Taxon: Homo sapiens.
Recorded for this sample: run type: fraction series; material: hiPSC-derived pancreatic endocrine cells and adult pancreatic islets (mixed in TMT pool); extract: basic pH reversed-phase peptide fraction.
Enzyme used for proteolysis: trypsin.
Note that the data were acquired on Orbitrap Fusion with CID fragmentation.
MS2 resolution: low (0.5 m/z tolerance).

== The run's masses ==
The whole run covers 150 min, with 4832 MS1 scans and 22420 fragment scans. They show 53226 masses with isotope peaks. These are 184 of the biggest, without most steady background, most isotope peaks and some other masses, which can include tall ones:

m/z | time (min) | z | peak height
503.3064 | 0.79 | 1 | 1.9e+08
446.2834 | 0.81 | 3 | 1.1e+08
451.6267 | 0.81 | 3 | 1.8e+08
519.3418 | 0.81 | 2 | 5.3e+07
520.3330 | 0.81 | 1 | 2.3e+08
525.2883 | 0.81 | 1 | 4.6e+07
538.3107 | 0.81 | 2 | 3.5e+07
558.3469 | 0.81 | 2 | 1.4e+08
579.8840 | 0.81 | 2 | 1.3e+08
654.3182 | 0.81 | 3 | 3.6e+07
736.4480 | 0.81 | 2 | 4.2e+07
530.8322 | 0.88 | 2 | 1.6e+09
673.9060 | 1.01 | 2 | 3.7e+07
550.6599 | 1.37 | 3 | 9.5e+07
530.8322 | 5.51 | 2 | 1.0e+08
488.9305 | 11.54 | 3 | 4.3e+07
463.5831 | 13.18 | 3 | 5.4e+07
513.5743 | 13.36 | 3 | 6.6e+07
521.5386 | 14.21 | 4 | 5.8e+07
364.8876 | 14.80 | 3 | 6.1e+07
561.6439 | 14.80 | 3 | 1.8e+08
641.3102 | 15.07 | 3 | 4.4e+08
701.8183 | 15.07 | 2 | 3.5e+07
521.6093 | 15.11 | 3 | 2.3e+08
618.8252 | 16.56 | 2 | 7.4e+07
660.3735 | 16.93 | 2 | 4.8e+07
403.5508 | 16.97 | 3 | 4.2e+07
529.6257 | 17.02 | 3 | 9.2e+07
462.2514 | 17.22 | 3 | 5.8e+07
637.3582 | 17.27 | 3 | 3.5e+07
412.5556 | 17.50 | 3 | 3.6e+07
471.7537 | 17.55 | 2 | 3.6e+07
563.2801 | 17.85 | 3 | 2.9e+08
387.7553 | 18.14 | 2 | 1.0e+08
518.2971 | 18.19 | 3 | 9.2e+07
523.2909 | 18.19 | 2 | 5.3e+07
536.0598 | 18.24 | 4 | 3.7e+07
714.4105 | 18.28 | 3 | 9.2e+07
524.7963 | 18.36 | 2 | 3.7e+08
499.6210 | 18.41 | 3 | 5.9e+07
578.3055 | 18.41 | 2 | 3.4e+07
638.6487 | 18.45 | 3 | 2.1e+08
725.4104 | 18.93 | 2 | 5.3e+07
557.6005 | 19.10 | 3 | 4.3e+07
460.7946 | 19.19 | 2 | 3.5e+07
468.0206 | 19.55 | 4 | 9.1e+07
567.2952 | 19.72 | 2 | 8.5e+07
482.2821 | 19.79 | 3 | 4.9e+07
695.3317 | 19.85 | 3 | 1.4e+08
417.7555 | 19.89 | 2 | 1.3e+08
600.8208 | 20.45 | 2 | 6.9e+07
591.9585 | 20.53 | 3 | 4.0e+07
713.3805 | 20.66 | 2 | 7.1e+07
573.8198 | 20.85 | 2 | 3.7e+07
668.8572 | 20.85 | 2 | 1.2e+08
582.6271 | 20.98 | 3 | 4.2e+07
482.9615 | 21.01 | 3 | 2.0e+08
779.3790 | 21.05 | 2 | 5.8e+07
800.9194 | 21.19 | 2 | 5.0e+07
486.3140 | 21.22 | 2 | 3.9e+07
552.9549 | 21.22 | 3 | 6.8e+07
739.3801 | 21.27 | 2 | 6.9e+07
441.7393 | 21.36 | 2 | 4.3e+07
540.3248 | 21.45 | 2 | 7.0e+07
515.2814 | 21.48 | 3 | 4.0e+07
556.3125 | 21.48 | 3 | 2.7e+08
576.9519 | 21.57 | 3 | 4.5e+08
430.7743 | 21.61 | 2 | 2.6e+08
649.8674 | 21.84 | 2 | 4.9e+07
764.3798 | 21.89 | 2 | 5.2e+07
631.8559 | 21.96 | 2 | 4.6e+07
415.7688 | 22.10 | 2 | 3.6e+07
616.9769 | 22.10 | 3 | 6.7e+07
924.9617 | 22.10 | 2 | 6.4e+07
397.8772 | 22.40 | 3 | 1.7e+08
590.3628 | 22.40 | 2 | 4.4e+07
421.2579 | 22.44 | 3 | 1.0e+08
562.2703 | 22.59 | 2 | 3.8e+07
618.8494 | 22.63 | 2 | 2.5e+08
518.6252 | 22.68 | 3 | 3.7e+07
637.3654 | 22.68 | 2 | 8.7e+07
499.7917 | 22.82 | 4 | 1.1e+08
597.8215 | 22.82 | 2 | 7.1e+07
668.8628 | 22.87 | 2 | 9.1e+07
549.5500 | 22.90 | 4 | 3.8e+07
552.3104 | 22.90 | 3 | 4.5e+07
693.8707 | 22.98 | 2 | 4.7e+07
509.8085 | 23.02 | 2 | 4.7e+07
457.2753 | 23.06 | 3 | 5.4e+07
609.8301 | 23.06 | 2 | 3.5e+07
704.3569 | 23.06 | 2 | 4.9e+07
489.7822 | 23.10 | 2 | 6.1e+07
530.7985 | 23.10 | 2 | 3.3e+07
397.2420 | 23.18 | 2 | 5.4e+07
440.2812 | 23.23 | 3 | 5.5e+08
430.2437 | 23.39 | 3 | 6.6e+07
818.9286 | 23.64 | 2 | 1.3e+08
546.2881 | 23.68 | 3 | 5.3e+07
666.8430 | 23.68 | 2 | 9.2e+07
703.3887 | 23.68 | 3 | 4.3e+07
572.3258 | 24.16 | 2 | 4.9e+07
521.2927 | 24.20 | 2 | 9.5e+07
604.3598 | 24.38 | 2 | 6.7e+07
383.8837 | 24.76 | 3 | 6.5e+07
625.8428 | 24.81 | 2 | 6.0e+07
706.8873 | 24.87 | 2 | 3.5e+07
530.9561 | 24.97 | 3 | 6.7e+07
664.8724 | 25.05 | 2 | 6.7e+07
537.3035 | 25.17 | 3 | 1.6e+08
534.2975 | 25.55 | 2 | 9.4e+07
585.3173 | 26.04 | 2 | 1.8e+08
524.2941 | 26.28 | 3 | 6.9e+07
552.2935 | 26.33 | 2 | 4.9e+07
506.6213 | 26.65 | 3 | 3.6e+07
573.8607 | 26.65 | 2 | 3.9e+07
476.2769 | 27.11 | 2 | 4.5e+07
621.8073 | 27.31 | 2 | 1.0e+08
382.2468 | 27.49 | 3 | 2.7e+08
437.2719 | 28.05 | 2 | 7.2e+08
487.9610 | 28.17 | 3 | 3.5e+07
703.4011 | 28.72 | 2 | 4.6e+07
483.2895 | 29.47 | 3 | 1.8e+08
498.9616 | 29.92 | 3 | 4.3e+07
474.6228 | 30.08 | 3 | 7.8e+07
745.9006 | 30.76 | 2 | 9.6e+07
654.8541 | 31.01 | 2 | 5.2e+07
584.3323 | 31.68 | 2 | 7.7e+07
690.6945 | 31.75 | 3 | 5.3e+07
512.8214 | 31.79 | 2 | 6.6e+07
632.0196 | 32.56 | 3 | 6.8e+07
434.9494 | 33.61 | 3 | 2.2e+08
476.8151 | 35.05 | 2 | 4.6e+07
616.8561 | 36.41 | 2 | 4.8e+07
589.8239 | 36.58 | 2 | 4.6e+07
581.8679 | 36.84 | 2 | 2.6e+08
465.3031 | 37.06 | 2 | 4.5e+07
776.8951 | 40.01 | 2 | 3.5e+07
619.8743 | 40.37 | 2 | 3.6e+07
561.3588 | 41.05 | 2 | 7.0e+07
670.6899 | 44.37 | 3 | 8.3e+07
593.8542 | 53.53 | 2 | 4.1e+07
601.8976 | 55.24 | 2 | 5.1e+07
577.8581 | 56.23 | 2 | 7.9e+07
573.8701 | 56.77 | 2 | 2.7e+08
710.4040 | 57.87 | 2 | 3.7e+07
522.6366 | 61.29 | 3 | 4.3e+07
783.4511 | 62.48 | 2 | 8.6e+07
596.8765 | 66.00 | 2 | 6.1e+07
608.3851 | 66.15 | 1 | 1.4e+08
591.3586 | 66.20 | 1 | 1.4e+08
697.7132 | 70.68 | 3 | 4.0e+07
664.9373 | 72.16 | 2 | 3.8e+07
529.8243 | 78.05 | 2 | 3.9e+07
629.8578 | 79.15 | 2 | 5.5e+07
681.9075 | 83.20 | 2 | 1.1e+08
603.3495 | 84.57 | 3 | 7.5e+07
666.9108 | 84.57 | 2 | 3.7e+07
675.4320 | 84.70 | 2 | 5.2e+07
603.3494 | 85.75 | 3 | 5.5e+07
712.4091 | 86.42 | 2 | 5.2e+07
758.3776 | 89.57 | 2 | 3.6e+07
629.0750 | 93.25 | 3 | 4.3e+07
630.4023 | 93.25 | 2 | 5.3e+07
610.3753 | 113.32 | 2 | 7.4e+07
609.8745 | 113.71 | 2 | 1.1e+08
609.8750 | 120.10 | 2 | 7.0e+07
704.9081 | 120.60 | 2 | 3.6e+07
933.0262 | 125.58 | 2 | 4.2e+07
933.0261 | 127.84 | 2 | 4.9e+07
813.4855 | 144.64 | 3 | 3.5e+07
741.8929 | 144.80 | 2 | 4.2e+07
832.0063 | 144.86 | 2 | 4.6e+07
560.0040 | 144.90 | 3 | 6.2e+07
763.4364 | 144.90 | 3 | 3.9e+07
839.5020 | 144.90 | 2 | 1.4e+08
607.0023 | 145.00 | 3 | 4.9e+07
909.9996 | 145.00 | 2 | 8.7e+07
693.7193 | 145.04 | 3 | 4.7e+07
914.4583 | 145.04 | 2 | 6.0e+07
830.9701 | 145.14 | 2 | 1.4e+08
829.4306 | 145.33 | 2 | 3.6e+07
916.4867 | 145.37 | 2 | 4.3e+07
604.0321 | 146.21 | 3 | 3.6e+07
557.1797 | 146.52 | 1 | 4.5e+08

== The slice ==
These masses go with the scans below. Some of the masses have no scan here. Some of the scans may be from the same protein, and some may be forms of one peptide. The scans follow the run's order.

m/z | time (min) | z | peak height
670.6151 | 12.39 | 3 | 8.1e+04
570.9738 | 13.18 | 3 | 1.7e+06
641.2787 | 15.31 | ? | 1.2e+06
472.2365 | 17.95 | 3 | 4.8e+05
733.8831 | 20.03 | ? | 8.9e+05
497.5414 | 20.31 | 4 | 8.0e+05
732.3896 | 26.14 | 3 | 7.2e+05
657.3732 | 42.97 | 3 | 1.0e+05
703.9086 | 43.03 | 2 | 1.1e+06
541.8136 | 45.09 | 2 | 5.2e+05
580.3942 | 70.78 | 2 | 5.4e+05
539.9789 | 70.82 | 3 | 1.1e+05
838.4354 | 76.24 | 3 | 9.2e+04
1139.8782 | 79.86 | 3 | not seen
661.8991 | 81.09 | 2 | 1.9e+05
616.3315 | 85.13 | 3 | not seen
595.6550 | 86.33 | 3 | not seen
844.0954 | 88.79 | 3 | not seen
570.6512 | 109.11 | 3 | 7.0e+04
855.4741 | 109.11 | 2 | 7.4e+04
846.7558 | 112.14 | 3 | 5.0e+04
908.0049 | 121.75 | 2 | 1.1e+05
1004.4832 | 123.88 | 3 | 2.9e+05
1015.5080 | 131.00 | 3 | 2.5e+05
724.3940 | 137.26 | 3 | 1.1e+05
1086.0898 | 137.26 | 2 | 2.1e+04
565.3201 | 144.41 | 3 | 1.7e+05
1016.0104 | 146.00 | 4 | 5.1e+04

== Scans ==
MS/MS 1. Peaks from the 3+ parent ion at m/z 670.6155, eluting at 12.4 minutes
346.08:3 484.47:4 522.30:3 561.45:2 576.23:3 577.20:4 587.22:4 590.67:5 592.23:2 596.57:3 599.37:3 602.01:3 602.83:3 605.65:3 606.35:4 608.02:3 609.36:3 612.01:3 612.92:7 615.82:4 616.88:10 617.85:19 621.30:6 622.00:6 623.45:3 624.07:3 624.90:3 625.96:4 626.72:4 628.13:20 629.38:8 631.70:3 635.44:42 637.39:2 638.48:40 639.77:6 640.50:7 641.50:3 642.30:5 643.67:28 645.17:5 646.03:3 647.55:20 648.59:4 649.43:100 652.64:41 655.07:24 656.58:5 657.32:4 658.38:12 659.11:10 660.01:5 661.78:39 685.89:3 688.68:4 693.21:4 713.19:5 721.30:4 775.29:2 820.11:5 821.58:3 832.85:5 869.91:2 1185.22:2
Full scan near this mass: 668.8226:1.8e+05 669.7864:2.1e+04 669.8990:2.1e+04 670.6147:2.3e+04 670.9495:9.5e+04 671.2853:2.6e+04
Sequence: [+229.1629]-M[+15.9949]GGDDVM[+15.9949]AC[+57.0215]VHDDNGR
Reliability: 90%
Ions assigned:
* 346.08 = y3
* 522.30 = y9++
* 576.23 = y5
* 606.35 = b4
* 649.43 = b10++
* 713.19 = y6
* 721.30 = b5
* 775.29 = b12++
* 832.85 = b13++

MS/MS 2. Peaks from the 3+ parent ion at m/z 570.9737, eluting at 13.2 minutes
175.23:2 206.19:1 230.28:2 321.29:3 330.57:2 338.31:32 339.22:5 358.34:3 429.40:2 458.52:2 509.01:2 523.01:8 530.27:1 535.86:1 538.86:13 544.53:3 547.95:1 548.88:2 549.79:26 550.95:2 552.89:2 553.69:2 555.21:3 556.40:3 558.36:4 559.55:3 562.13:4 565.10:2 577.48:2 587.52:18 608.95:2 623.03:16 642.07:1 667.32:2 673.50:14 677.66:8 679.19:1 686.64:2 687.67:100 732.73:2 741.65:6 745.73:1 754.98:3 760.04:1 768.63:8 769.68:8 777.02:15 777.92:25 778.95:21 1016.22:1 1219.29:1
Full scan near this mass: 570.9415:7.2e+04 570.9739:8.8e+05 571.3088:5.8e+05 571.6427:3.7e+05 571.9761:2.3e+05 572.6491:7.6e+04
Sequence: [+229.1629]-QAEK[+229.1629]EEAEYR
Reliability: 99%
Ions assigned:
* 321.29 = y2-NH3
* 338.31 = y2
* 358.34 = b1
* 458.52 = b4++
* 523.01 = b5++
* 558.36 = b3
* 577.48 = y7++
* 587.52 = b6++
* 623.03 = b7++
* 667.32 = y5
* 677.66 = y9++
* 687.67 = b8++

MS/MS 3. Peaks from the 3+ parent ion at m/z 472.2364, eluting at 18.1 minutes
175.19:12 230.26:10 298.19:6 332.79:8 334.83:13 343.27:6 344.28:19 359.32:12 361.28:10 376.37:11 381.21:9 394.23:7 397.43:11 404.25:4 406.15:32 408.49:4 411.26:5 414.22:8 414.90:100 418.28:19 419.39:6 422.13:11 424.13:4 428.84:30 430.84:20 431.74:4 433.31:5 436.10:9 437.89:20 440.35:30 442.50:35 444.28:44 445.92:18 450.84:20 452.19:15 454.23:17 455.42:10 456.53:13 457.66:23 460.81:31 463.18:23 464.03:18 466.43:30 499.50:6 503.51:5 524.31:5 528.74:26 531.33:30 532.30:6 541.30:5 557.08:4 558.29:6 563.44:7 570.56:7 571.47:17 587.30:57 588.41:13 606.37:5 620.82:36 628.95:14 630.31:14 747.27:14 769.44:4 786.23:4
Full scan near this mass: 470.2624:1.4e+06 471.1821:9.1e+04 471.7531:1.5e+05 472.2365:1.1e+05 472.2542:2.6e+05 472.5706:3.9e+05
Sequence: [+229.1629]-LEDC[+57.0215]HLQDR
Reliability: 99%
Ions assigned:
* 175.19 = y1
* 334.83 = y5++
* 343.27 = b1
* 414.90 = y6++
* 418.28 = y3
* 419.39 = y3 13C
* 442.50 = b5++
* 444.28 = a2
* 454.23 = b2-H2O
* 466.43 = precursor-H2O+++
* 499.50 = b6++
* 531.33 = y4
* 532.30 = y4 13C
* 563.44 = b7++
* 587.30 = b3
* 588.41 = b3 13C
* 620.82 = b8++
* 747.27 = b4

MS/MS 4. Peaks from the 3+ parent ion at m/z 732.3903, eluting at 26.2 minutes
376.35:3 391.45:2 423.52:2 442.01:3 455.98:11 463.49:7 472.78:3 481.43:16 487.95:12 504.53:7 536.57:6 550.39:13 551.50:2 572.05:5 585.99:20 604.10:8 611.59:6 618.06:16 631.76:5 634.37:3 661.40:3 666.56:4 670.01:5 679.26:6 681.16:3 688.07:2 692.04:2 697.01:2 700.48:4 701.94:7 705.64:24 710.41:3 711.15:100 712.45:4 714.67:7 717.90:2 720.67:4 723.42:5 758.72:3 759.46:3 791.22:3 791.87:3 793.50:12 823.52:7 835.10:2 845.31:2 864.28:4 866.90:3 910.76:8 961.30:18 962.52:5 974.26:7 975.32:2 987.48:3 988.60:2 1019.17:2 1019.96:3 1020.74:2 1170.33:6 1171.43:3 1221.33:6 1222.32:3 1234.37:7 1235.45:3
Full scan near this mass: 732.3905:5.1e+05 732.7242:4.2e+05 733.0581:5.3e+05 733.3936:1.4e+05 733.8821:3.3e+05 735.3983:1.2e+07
Sequence: [+229.1629]-RM[+15.9949]QALEPYPANESSK[+229.1629]
Reliability: 99%
Ions assigned:
* 481.43 = y7++
* 487.95 = b6++
* 550.39 = y3
* 551.50 = y3 13C
* 618.06 = b8++
* 679.26 = y4
* 701.94 = b10++
* 793.50 = y5
* 845.31 = b5
* 864.28 = y6
* 866.90 = b13++
* 910.76 = b14++
* 961.30 = y7
* 974.26 = b6
* 975.32 = b6 13C
* 1234.37 = b8
* 1235.45 = b8 13C

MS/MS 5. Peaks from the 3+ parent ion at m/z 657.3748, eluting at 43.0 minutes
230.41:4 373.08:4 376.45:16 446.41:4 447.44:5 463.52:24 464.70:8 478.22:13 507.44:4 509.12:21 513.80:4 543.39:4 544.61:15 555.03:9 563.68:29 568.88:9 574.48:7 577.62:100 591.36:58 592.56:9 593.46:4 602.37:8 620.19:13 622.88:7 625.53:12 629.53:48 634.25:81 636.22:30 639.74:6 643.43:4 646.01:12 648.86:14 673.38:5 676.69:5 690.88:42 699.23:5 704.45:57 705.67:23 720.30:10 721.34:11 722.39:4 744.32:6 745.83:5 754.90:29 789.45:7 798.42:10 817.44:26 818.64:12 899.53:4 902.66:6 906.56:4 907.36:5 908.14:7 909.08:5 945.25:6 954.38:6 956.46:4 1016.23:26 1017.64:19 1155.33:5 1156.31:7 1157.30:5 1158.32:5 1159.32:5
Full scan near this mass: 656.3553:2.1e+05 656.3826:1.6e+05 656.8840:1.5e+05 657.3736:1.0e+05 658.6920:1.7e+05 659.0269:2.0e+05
Sequence: [+229.1629]-GSVEAASNAHLLQSK[+229.1629]
Reliability: 99%
Ions assigned:
* 376.45 = y1
* 463.52 = y2
* 464.70 = y2 13C
* 509.12 = b9++
* 577.62 = b10++
* 591.36 = y3
* 602.37 = b4
* 634.25 = b11++
* 673.38 = b5
* 704.45 = y4
* 744.32 = b6
* 754.90 = b13++
* 798.42 = b14++
* 817.44 = y5
* 818.64 = y5 13C

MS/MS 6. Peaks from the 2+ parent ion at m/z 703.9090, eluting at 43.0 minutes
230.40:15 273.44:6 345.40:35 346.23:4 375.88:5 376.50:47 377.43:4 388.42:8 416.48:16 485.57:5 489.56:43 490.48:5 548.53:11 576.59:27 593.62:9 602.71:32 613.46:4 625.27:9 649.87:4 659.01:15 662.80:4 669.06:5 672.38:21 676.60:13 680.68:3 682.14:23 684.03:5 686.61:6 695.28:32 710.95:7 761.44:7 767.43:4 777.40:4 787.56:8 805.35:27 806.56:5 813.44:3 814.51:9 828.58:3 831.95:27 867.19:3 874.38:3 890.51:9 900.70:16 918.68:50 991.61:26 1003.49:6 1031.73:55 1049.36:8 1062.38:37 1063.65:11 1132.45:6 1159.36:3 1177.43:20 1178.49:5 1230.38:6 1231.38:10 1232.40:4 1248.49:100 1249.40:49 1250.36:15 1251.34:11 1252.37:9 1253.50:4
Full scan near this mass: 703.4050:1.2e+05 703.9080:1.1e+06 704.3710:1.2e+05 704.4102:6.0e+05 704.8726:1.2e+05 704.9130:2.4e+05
Sequence: [+229.1629]-DAC[+57.0215]QTLLK[+229.1629]
Reliability: 75%
Ions assigned:
* 345.40 = b1
* 376.50 = y1
* 377.43 = y1 13C
* 388.42 = a2
* 416.48 = b2
* 489.56 = y2
* 490.48 = y2 13C
* 548.53 = a3
* 576.59 = b3
* 602.71 = y3
* 676.60 = a4
* 695.28 = precursor-H2O++
* 787.56 = b5-H2O
* 805.35 = b5
* 831.95 = y5
* 900.70 = b6-H2O
* 918.68 = b6
* 991.61 = y6
* 1031.73 = b7

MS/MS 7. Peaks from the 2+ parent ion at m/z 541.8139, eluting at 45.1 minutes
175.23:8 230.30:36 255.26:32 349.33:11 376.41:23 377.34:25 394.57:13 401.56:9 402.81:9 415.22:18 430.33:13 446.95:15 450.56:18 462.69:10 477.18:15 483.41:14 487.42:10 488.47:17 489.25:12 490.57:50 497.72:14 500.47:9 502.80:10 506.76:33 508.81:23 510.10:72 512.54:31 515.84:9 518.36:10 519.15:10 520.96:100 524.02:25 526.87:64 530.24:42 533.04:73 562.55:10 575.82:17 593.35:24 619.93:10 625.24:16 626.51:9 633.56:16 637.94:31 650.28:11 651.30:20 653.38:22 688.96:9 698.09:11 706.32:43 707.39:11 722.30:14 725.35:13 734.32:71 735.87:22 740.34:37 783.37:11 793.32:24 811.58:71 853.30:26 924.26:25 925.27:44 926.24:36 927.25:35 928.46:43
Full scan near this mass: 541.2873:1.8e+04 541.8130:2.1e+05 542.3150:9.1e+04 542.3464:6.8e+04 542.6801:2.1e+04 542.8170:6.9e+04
Sequence: [+229.1629]-FLYSAPR
Reliability: 99%
Ions assigned:
* 175.23 = y1
* 349.33 = a1
* 377.34 = b1
* 430.33 = y4
* 490.57 = b2
* 533.04 = precursor-H2O++
* 593.35 = y5
* 653.38 = b3
* 706.32 = y6
* 707.39 = y6 13C
* 740.34 = b4
* 811.58 = b5

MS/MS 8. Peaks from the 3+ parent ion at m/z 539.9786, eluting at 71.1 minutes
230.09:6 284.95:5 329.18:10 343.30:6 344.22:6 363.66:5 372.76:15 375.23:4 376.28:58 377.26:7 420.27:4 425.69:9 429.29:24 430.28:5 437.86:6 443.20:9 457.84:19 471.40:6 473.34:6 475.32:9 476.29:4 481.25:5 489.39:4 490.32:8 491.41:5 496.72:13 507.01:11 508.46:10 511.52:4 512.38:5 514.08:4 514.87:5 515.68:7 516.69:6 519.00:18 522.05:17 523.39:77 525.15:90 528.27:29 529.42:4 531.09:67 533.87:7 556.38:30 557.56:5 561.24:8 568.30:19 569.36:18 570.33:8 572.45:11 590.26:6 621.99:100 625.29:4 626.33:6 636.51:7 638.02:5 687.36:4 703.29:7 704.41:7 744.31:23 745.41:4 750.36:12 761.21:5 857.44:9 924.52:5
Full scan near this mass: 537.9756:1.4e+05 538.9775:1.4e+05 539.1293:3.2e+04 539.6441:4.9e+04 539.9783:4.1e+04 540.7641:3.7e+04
Sequence: [+229.1629]-NLSEALGDNVK[+229.1629]
Reliability: 99%
Ions assigned:
* 376.28 = y1
* 377.26 = y1 13C
* 429.29 = a2 or b6++
* 437.86 = y6++
* 457.84 = b7++
* 473.34 = y7++
* 475.32 = y2
* 572.45 = b9++ or y9-H2O++
* 621.99 = b10++
* 638.02 = y10++
* 744.31 = b5
* 745.41 = b5 13C
* 857.44 = b6

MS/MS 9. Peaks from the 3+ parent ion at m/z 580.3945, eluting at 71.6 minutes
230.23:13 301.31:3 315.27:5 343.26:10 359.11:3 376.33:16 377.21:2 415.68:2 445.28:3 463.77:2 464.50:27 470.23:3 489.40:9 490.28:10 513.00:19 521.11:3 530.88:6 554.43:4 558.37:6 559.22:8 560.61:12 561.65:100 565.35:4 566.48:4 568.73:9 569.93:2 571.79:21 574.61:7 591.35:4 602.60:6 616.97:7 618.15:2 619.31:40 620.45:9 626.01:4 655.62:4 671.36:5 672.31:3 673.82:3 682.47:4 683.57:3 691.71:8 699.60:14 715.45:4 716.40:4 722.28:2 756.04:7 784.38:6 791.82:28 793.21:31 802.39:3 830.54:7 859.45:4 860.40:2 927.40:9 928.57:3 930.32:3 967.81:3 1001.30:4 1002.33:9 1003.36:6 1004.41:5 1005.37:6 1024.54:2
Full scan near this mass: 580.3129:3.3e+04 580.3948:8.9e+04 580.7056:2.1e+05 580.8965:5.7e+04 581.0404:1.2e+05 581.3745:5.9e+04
Sequence: [+42.0106]-MVLLLILSVLLLK[+229.1629]
Reliability: 90%
Ions assigned:
* 376.33 = y1
* 377.21 = y1 13C
* 489.40 = y2
* 513.00 = b9++
* 560.61 = b10-H2O++
* 715.45 = y4
* 1024.54 = b9

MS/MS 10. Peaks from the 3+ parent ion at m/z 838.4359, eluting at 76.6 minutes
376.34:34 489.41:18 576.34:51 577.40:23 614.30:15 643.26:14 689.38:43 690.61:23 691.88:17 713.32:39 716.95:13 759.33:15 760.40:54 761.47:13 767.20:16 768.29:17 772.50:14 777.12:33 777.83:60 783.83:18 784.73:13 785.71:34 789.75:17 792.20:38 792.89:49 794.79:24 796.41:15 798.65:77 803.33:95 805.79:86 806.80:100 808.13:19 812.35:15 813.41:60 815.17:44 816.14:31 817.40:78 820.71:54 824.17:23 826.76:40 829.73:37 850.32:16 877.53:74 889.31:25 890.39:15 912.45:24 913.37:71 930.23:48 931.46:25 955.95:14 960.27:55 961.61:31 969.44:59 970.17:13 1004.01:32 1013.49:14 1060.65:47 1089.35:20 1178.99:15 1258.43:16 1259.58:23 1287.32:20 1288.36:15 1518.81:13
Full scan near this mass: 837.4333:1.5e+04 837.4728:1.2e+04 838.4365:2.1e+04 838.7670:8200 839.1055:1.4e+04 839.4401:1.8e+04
Sequence: [+229.1629]-DQGLGDN[+0.9840]GATQHEAEALSLK[+229.1629]
Reliability: 80%
Ions assigned:
* 376.34 = y1
* 489.41 = y2
* 576.34 = y3
* 577.40 = y3 13C
* 643.26 = b4
* 689.38 = y4
* 713.32 = b12++
* 760.40 = y5
* 761.47 = y5 13C
* 768.29 = b13-H2O++
* 777.83 = b13++
* 792.89 = y13++
* 815.17 = b6
* 850.32 = y14++
* 877.53 = b15++
* 889.31 = y6
* 890.39 = y6 13C
* 913.37 = b16++ or b7-NH3
* 930.23 = b7
* 960.27 = y7 or b17-H2O++
* 969.44 = b17++
* 1089.35 = y8
* 1287.32 = b11
* 1288.36 = b11 13C

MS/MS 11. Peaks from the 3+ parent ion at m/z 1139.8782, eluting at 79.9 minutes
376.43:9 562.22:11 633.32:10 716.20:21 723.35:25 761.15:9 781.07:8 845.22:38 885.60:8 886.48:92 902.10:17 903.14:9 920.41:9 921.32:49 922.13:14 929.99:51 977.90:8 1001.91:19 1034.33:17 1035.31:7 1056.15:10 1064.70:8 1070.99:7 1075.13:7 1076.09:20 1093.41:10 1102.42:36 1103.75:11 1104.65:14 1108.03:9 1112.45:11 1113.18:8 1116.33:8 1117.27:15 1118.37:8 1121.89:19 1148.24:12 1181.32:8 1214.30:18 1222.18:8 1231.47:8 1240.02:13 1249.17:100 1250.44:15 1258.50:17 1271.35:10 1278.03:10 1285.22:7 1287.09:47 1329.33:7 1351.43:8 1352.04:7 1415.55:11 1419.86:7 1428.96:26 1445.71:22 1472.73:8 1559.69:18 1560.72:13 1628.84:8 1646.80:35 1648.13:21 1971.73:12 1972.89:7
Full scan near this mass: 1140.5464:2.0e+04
Sequence: [+229.1629]-SDQGVEGPGGTGGSGSSPNDPVTNIC[+57.0215]QAADK[+229.1629]
Reliability: 99%
Ions assigned:
* 562.22 = y3
* 633.32 = y4
* 716.20 = b5
* 723.35 = y11++
* 761.15 = y5
* 781.07 = y12++
* 845.22 = b6
* 886.48 = y14++
* 902.10 = b7
* 903.14 = b7 13C
* 920.41 = b19-H2O++
* 921.32 = y6
* 922.13 = y6 13C
* 929.99 = y15++
* 977.90 = b20-H2O++
* 1001.91 = y17++
* 1034.33 = y7
* 1056.15 = b9
* 1076.09 = b22-H2O++
* 1093.41 = y20-H2O++
* 1102.42 = y20++
* 1113.18 = b10
* 1148.24 = y8
* 1181.32 = y22++
* 1214.30 = b11
* 1231.47 = y9-H2O
* 1240.02 = b25-H2O++
* 1249.17 = b25++
* 1258.50 = y24++
* 1271.35 = b12
* 1278.03 = y25-H2O++
* 1287.09 = y25++
* 1329.33 = b26++
* 1351.43 = y26++
* 1415.55 = b14
* 1428.96 = b28++
* 1445.71 = y11
* 1472.73 = b15
* 1559.69 = b16
* 1646.80 = b17

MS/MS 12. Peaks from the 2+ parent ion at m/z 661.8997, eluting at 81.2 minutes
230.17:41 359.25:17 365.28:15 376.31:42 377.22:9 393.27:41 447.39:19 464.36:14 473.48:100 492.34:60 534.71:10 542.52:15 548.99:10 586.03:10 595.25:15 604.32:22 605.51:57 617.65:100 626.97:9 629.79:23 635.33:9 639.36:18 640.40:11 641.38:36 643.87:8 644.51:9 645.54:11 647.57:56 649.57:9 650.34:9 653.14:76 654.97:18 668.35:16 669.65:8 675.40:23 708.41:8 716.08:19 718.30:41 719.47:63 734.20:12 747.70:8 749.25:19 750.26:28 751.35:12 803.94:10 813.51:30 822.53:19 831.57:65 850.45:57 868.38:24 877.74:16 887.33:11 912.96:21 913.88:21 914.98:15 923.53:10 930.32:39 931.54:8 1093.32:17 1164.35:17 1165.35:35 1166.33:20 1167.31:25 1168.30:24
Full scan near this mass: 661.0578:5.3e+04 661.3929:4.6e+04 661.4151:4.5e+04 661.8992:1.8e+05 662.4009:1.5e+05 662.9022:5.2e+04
Sequence: [+229.1629]-YVINMPK[+229.1629]
Reliability: 99%
Ions assigned:
* 359.25 = y1-NH3
* 365.28 = a1
* 376.31 = y1
* 377.22 = y1 13C
* 393.27 = b1
* 464.36 = a2
* 473.48 = y2
* 492.34 = b2
* 604.32 = y3
* 605.51 = b3
* 653.14 = precursor-H2O++
* 718.30 = y4
* 719.47 = b4
* 822.53 = a5
* 831.57 = y5
* 850.45 = b5

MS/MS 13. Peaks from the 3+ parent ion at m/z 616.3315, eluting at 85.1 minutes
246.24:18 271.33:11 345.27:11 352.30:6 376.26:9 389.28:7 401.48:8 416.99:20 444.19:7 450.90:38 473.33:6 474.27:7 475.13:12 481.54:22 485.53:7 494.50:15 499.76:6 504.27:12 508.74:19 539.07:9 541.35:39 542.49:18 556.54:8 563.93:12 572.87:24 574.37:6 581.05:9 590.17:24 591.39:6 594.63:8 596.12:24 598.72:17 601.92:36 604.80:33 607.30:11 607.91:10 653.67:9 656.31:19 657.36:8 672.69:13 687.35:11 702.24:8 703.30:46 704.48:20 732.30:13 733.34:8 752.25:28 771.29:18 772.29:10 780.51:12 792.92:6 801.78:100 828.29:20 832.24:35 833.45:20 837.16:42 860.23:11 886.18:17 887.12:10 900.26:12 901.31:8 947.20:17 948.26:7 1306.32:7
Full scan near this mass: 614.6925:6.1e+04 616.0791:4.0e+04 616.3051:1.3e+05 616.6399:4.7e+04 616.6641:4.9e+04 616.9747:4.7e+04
Sequence: [+229.1629]-EQSLNVSQDLDTIR
Reliability: 98%
Ions assigned:
* 389.28 = y3
* 450.90 = b6++
* 474.27 = y8++
* 485.53 = b7-H2O++
* 494.50 = b7++
* 504.27 = y4
* 574.37 = b3
* 581.05 = y10++
* 687.35 = b4
* 732.30 = y6
* 733.34 = y6 13C
* 780.51 = b12++
* 837.16 = b13++

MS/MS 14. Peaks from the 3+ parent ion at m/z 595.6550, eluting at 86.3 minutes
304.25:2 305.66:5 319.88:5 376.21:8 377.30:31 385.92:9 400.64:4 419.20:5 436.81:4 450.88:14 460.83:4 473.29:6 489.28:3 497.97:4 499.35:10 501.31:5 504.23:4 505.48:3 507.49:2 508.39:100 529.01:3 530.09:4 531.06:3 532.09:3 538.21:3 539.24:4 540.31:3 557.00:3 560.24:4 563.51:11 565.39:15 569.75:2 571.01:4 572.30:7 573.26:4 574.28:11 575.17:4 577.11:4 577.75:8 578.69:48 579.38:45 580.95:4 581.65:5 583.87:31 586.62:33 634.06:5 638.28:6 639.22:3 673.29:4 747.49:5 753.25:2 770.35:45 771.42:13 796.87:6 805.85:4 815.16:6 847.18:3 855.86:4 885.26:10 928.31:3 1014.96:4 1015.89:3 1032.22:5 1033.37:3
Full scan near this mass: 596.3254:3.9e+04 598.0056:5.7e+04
Sequence: [+229.1629]-IASHDFDPTGLVQR
Reliability: 99%
Ions assigned:
* 377.30 = b5++
* 385.92 = y7++
* 450.88 = b6++
* 473.29 = a3
* 499.35 = b7-H2O++
* 501.31 = b3
* 508.39 = b7++
* 565.39 = y10-H2O++
* 572.30 = y5
* 574.28 = y10++
* 638.28 = b4
* 639.22 = b4 13C
* 673.29 = y6
* 770.35 = y7
* 771.42 = y7 13C
* 805.85 = b13++
* 885.26 = y8

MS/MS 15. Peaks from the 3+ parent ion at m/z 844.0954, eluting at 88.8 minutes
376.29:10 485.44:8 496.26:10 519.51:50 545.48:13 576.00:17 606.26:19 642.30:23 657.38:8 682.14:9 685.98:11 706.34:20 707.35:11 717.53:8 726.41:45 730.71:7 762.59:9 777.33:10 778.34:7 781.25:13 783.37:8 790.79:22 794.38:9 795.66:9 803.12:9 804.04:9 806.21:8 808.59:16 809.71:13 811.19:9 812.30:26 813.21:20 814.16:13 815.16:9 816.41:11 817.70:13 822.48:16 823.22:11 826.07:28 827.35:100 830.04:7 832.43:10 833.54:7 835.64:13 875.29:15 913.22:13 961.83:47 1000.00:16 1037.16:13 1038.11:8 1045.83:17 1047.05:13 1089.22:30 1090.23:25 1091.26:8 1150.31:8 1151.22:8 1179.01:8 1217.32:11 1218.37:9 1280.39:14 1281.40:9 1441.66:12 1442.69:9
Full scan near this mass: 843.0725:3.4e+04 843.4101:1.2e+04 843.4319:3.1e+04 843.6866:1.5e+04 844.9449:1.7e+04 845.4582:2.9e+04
Sequence: [+229.1629]-C[+57.0215]YEVGQALYGAPSQAPLPHSR
Reliability: 90%
Ions assigned:
* 496.26 = y4
* 519.51 = b7++
* 545.48 = y10++
* 657.38 = b9++
* 682.14 = b3
* 685.98 = b10++
* 706.34 = y6
* 707.35 = y6 13C
* 777.33 = y7
* 781.25 = b4
* 783.37 = y15++
* 875.29 = y17++
* 913.22 = b15++
* 961.83 = b16++
* 1150.31 = b8
* 1179.01 = b20++
* 1441.66 = b11
* 1442.69 = b11 13C

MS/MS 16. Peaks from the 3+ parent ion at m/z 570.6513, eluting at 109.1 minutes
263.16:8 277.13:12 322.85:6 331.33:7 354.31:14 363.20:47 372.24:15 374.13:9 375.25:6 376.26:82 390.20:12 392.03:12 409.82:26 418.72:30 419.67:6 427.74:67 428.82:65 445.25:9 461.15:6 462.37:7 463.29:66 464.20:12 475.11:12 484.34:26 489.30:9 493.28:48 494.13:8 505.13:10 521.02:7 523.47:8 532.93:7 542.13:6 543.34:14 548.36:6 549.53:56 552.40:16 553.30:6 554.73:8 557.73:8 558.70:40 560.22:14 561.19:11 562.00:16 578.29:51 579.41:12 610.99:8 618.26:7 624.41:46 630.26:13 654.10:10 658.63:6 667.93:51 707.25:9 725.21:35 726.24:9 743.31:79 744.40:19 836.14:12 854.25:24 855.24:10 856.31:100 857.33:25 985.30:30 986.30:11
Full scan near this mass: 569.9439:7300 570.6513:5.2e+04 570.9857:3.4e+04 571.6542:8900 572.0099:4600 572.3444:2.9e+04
Sequence: [+229.1629]-AITDIIEM[+15.9949]DSK[+229.1629]
Reliability: 99%
Ions assigned:
* 363.20 = b5-H2O++ or y4++
* 372.24 = b5++
* 376.26 = y1
* 427.74 = y5++
* 445.25 = y2-H2O
* 463.29 = y2
* 464.20 = y2 13C
* 484.34 = y6++ or b7-H2O++
* 493.28 = b7++
* 557.73 = b8-H2O++
* 560.22 = y3-H2O
* 578.29 = y3
* 579.41 = y3 13C
* 624.41 = b9++
* 630.26 = b4
* 658.63 = b10-H2O++
* 667.93 = b10++
* 707.25 = y4-H2O
* 725.21 = y4
* 726.24 = y4 13C
* 743.31 = b5
* 744.40 = b5 13C
* 854.25 = y5
* 855.24 = y5 13C
* 856.31 = b6
* 857.33 = b6 13C
* 985.30 = b7
* 986.30 = b7 13C

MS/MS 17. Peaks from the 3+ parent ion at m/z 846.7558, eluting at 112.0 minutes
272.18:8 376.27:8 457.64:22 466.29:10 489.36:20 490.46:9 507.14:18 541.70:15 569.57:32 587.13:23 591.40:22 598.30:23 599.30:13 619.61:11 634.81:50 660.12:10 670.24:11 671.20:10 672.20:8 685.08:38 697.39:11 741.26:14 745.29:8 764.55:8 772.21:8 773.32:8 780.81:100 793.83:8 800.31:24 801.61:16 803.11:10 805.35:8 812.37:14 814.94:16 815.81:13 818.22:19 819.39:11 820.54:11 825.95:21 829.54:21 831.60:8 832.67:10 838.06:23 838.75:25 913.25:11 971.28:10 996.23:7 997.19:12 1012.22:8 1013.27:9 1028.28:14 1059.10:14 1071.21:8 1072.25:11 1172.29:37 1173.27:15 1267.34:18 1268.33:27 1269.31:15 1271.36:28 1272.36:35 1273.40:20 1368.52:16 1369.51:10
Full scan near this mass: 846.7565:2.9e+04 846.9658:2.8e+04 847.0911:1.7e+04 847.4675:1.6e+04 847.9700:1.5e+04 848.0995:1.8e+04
Sequence: [+229.1629]-SPEEQLVC[+57.0215]VPPQEAFPNDPR
Reliability: 90%
Ions assigned:
* 272.18 = y2 or b3++
* 598.30 = y5
* 685.08 = b10++
* 745.29 = y6
* 772.21 = a5
* 800.31 = b5
* 913.25 = b6
* 971.28 = b15++
* 1012.22 = b7
* 1172.29 = b8
* 1173.27 = b8 13C
* 1267.34 = y11
* 1271.36 = b9
* 1368.52 = b10
* 1369.51 = b10 13C

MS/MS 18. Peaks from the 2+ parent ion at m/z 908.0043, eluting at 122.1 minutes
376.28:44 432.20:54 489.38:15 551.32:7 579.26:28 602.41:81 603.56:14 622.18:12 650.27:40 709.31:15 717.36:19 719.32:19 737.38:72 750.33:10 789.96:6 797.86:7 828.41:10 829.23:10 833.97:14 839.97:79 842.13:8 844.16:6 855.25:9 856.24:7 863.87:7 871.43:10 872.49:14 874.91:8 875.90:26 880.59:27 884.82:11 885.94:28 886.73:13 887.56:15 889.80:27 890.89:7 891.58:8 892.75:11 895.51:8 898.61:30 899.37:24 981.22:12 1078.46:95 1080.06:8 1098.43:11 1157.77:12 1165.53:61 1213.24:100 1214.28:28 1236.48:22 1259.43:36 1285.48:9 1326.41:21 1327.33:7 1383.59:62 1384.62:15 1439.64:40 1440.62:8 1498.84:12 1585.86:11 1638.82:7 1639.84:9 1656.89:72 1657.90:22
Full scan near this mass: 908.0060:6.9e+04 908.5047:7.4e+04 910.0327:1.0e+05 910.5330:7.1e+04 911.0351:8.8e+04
Sequence: [+229.1629]-SDFASPTYDLIK[+229.1629]
Reliability: 99%
Ions assigned:
* 376.28 = y1
* 432.20 = b2
* 489.38 = y2
* 551.32 = a3
* 579.26 = b3
* 602.41 = y3
* 603.56 = y3 13C
* 622.18 = a4
* 650.27 = b4
* 709.31 = a5
* 717.36 = y4
* 719.32 = b5-H2O
* 737.38 = b5
* 880.59 = y5
* 1078.46 = y7
* 1098.43 = b8
* 1165.53 = y8
* 1213.24 = b9
* 1214.28 = b9 13C
* 1236.48 = y9
* 1326.41 = b10
* 1327.33 = b10 13C
* 1383.59 = y10
* 1384.62 = y10 13C
* 1439.64 = b11
* 1440.62 = b11 13C
* 1498.84 = y11

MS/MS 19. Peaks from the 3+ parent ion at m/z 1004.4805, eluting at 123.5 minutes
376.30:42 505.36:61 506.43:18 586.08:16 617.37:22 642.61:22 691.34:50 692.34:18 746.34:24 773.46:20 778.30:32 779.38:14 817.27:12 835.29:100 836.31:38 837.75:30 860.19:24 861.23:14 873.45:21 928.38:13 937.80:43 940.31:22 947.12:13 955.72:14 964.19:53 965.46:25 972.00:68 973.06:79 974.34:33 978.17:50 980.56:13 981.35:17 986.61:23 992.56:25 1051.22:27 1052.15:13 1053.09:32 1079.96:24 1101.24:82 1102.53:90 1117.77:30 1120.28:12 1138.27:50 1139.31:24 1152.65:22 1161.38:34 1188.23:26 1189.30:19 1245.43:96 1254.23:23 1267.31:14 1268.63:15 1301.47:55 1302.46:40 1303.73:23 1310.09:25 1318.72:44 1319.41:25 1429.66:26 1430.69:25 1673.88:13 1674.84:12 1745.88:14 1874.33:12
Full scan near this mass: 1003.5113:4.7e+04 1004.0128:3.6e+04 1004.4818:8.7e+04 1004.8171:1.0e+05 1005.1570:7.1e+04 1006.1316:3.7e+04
Sequence: [+229.1629]-C[+57.0215]QVENLQSLQDEAESSEGSWEK[+229.1629]
Reliability: 99%
Ions assigned:
* 376.30 = y1
* 505.36 = y2
* 506.43 = y2 13C
* 617.37 = b3
* 691.34 = y3
* 692.34 = y3 13C
* 746.34 = b4
* 778.30 = y4
* 779.38 = y4 13C
* 817.27 = y5-H2O
* 835.29 = y5
* 836.31 = y5 13C
* 837.75 = b12++
* 860.19 = b5
* 861.23 = b5 13C
* 928.38 = b14-H2O++
* 937.80 = b14++
* 955.72 = y15++
* 964.19 = y6
* 972.00 = b15-H2O++
* 981.35 = b15++
* 1051.22 = y7
* 1052.15 = y7 13C
* 1079.96 = b17-H2O++
* 1101.24 = b7
* 1117.77 = b18++
* 1120.28 = y8-H2O
* 1138.27 = y8
* 1139.31 = y8 13C
* 1161.38 = b19++
* 1188.23 = b8
* 1189.30 = b8 13C
* 1254.23 = b20++
* 1267.31 = y9
* 1301.47 = b9
* 1302.46 = b9 13C
* 1318.72 = b21++
* 1429.66 = b10
* 1430.69 = b10 13C

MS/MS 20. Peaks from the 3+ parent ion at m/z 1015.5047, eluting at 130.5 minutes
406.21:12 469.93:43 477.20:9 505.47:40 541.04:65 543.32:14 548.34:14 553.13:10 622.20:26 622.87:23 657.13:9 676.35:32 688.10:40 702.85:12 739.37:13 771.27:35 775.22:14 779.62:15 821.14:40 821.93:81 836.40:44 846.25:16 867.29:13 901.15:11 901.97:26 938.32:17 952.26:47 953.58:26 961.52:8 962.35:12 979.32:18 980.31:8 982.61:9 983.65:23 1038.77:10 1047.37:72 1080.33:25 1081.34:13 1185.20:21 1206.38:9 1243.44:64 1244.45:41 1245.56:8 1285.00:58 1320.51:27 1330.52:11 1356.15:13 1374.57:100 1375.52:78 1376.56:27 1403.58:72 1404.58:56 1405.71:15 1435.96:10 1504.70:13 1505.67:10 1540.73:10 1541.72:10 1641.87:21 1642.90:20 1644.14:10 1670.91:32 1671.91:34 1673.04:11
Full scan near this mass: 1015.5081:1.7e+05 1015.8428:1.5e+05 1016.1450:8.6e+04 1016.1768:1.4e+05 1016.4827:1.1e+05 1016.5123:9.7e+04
Sequence: [+229.1629]-QAGGPVQAAAYC[+57.0215]PGLPASC[+57.0215]LAVQAAAC[+57.0215]R
Reliability: 99%
Ions assigned:
* 406.21 = y3
* 469.93 = b8++
* 477.20 = y4
* 543.32 = b4
* 548.34 = y5
* 622.20 = b5-H2O or b11++
* 676.35 = y6
* 688.10 = y13++
* 739.37 = b6
* 775.22 = y7
* 779.62 = b14++
* 821.14 = y16++
* 836.40 = b15++
* 846.25 = y8
* 867.29 = b7
* 938.32 = b8
* 1080.33 = b10 or y21-H2O++
* 1185.20 = b22++
* 1206.38 = y11
* 1243.44 = b11
* 1244.45 = b11 13C
* 1285.00 = b24++
* 1320.51 = b25++
* 1356.15 = b26++
* 1374.57 = y13
* 1375.52 = y13 13C
* 1403.58 = b12
* 1404.58 = b12 13C
* 1435.96 = b27++
* 1641.87 = y16
* 1642.90 = y16 13C
* 1670.91 = b15
* 1671.91 = b15 13C

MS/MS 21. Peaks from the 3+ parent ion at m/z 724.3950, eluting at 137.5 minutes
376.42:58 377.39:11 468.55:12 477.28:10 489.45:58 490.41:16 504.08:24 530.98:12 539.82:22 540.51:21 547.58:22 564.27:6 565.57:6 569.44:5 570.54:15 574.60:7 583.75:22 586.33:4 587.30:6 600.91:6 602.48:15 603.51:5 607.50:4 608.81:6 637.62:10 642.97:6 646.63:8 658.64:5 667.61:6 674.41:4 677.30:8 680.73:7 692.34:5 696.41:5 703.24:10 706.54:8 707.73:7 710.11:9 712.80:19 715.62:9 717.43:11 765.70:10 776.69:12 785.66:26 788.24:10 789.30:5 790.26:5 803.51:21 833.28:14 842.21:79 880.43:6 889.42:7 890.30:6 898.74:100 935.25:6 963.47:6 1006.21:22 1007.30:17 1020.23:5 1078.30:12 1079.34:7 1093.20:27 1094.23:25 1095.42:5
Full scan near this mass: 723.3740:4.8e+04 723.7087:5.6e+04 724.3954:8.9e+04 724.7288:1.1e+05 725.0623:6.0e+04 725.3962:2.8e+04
Compared with scan 18, this peptide measures about 356.17 Da heavier. Recurring here: that scan's y1, y2, y3, y4 and y5. Shifted by that mass: scan 18's b2 to 788.24 (b6 here).
Sequence: [+229.1629]-ASPTSDFASPTYDLIK[+229.1629]
Reliability: 99%
Ions assigned:
* 376.42 = y1
* 377.39 = y1 13C
* 489.45 = y2
* 490.41 = y2 13C
* 504.08 = b8++
* 539.82 = y7++
* 547.58 = b9++
* 583.75 = y8++
* 586.33 = b4
* 602.48 = y3
* 603.51 = y3 13C
* 692.34 = y10++
* 717.43 = y4
* 785.66 = b13++
* 788.24 = b6
* 789.30 = b6 13C
* 842.21 = b14++
* 880.43 = y5
* 898.74 = b15++
* 963.47 = y6-H2O

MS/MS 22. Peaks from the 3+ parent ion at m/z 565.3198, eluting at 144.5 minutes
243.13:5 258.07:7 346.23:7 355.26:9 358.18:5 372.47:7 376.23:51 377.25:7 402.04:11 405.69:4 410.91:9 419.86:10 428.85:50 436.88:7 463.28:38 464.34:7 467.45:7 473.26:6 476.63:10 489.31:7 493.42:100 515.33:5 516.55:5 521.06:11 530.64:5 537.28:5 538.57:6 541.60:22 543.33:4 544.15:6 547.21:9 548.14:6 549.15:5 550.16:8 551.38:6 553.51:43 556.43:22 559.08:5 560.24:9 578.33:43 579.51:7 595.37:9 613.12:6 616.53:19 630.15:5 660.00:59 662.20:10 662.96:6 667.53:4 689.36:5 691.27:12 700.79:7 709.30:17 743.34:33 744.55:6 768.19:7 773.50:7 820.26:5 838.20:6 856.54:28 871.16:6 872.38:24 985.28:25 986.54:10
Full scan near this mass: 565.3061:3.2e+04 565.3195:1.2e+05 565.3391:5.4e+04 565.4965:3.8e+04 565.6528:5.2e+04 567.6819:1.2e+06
Against scan 16, this peptide measures about 15.99 Da lighter. Recurring here: that scan's b5, b6, b7++, y1, y2 and y3. Shifted by that mass, divided by the ion's charge: that scan's b9++ to 616.53, b10++ to 660.00, y4 to 709.30.
Sequence: [+229.1629]-AITDIIEMDSK[+229.1629]
Reliability: 99%
Ions assigned:
* 355.26 = y4++
* 358.18 = y1-H2O
* 376.23 = y1
* 377.25 = y1 13C
* 410.91 = y5-H2O++
* 419.86 = y5++ or b6-H2O++
* 428.85 = b6++
* 463.28 = y2
* 464.34 = y2 13C
* 476.63 = y6++
* 493.42 = b7++
* 515.33 = b3
* 560.24 = y3-H2O
* 578.33 = y3
* 579.51 = y3 13C
* 616.53 = b9++
* 660.00 = b10++
* 691.27 = y4-H2O
* 709.30 = y4
* 743.34 = b5
* 856.54 = b6

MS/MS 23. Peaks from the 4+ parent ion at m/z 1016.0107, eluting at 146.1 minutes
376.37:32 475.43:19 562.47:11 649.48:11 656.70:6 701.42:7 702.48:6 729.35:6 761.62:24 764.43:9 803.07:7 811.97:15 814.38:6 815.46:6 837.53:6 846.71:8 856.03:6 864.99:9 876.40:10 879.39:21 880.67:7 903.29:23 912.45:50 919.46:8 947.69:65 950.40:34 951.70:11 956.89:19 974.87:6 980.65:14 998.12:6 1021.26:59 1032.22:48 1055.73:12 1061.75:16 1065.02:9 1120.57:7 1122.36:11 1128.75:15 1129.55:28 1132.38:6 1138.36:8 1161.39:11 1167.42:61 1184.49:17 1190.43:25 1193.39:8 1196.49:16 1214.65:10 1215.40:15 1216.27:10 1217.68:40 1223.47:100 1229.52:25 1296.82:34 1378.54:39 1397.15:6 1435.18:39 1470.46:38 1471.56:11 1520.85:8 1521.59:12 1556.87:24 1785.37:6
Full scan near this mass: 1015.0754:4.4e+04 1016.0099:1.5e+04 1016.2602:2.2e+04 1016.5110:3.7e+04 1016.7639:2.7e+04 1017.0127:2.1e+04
Sequence: not identified

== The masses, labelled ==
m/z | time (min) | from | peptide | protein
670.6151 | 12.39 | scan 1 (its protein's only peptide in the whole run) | [+229.1629]-M[+15.9949]GGDDVM[+15.9949]AC[+57.0215]VHDDNGR | FRRS1L (rests on one peptide)
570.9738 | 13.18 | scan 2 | [+229.1629]-QAEK[+229.1629]EEAEYR | IGF1R
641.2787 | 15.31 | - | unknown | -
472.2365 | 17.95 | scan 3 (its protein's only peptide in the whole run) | [+229.1629]-LEDC[+57.0215]HLQDR | RLF (rests on one peptide)
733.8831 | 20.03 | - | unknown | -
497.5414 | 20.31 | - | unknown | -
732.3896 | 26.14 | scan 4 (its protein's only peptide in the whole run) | [+229.1629]-RM[+15.9949]QALEPYPANESSK[+229.1629] | RNMT (rests on one peptide)
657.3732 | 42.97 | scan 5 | [+229.1629]-GSVEAASNAHLLQSK[+229.1629] | RREB1
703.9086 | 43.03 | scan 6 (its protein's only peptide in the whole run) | [+229.1629]-DAC[+57.0215]QTLLK[+229.1629] (uncertain) | AOX1, if the peptide is right (rests on one peptide)
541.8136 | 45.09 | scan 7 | [+229.1629]-FLYSAPR | TASOR
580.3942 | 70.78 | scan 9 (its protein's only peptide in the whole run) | [+42.0106]-MVLLLILSVLLLK[+229.1629] | GRM5 (rests on one peptide)
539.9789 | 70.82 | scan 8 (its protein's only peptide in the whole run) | [+229.1629]-NLSEALGDNVK[+229.1629] | TADA1 (rests on one peptide)
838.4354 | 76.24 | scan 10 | [+229.1629]-DQGLGDN[+0.9840]GATQHEAEALSLK[+229.1629] (uncertain) | SYNE2, if the peptide is right
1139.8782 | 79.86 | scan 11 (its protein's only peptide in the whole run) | [+229.1629]-SDQGVEGPGGTGGSGSSPNDPVTNIC[+57.0215]QAADK[+229.1629] | RXRB (rests on one peptide)
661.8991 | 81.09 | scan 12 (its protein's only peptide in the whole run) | [+229.1629]-YVINMPK[+229.1629] | C19orf47 (rests on one peptide)
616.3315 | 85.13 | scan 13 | [+229.1629]-EQSLNVSQDLDTIR | SYNE2
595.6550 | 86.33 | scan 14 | [+229.1629]-IASHDFDPTGLVQR | a variant or close relative of ARHGEF12
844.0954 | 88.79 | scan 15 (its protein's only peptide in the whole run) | [+229.1629]-C[+57.0215]YEVGQALYGAPSQAPLPHSR | CCDC120 (rests on one peptide)
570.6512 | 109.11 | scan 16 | [+229.1629]-AITDIIEM[+15.9949]DSK[+229.1629] | RABGEF1
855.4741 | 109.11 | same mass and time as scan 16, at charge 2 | [+229.1629]-AITDIIEM[+15.9949]DSK[+229.1629] | RABGEF1
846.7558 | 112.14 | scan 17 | [+229.1629]-SPEEQLVC[+57.0215]VPPQEAFPNDPR | TASOR
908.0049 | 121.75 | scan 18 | [+229.1629]-SDFASPTYDLIK[+229.1629] | CUZD1
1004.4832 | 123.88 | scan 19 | [+229.1629]-C[+57.0215]QVENLQSLQDEAESSEGSWEK[+229.1629] | SYNE2
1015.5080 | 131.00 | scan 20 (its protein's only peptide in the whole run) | [+229.1629]-QAGGPVQAAAYC[+57.0215]PGLPASC[+57.0215]LAVQAAAC[+57.0215]R | C2orf72 (rests on one peptide)
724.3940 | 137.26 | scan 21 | [+229.1629]-ASPTSDFASPTYDLIK[+229.1629] | CUZD1
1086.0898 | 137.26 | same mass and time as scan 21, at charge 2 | [+229.1629]-ASPTSDFASPTYDLIK[+229.1629] | CUZD1
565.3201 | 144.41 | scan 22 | [+229.1629]-AITDIIEMDSK[+229.1629] | RABGEF1
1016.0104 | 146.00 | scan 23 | unknown | -

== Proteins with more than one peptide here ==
- Scans 7 and 17: 2 peptides of Protein TASOR (TASOR, Q9UK61). These scans cover residues 587-593 and 945-964 of its 1670 residues.
- Scans 13 and 19: 2 peptides of Nesprin-2 (SYNE2, Q8WXH0). These scans cover residues 4972-4985 and 5315-5336 of its 6885 residues. Scan 10 may belong here too.
- Scans 18 and 21: 2 peptides of CUB and zona pellucida-like domain-containing protein 1 (CUZD1, Q86UP6). These scans cover residues 444-459 of its 607 residues.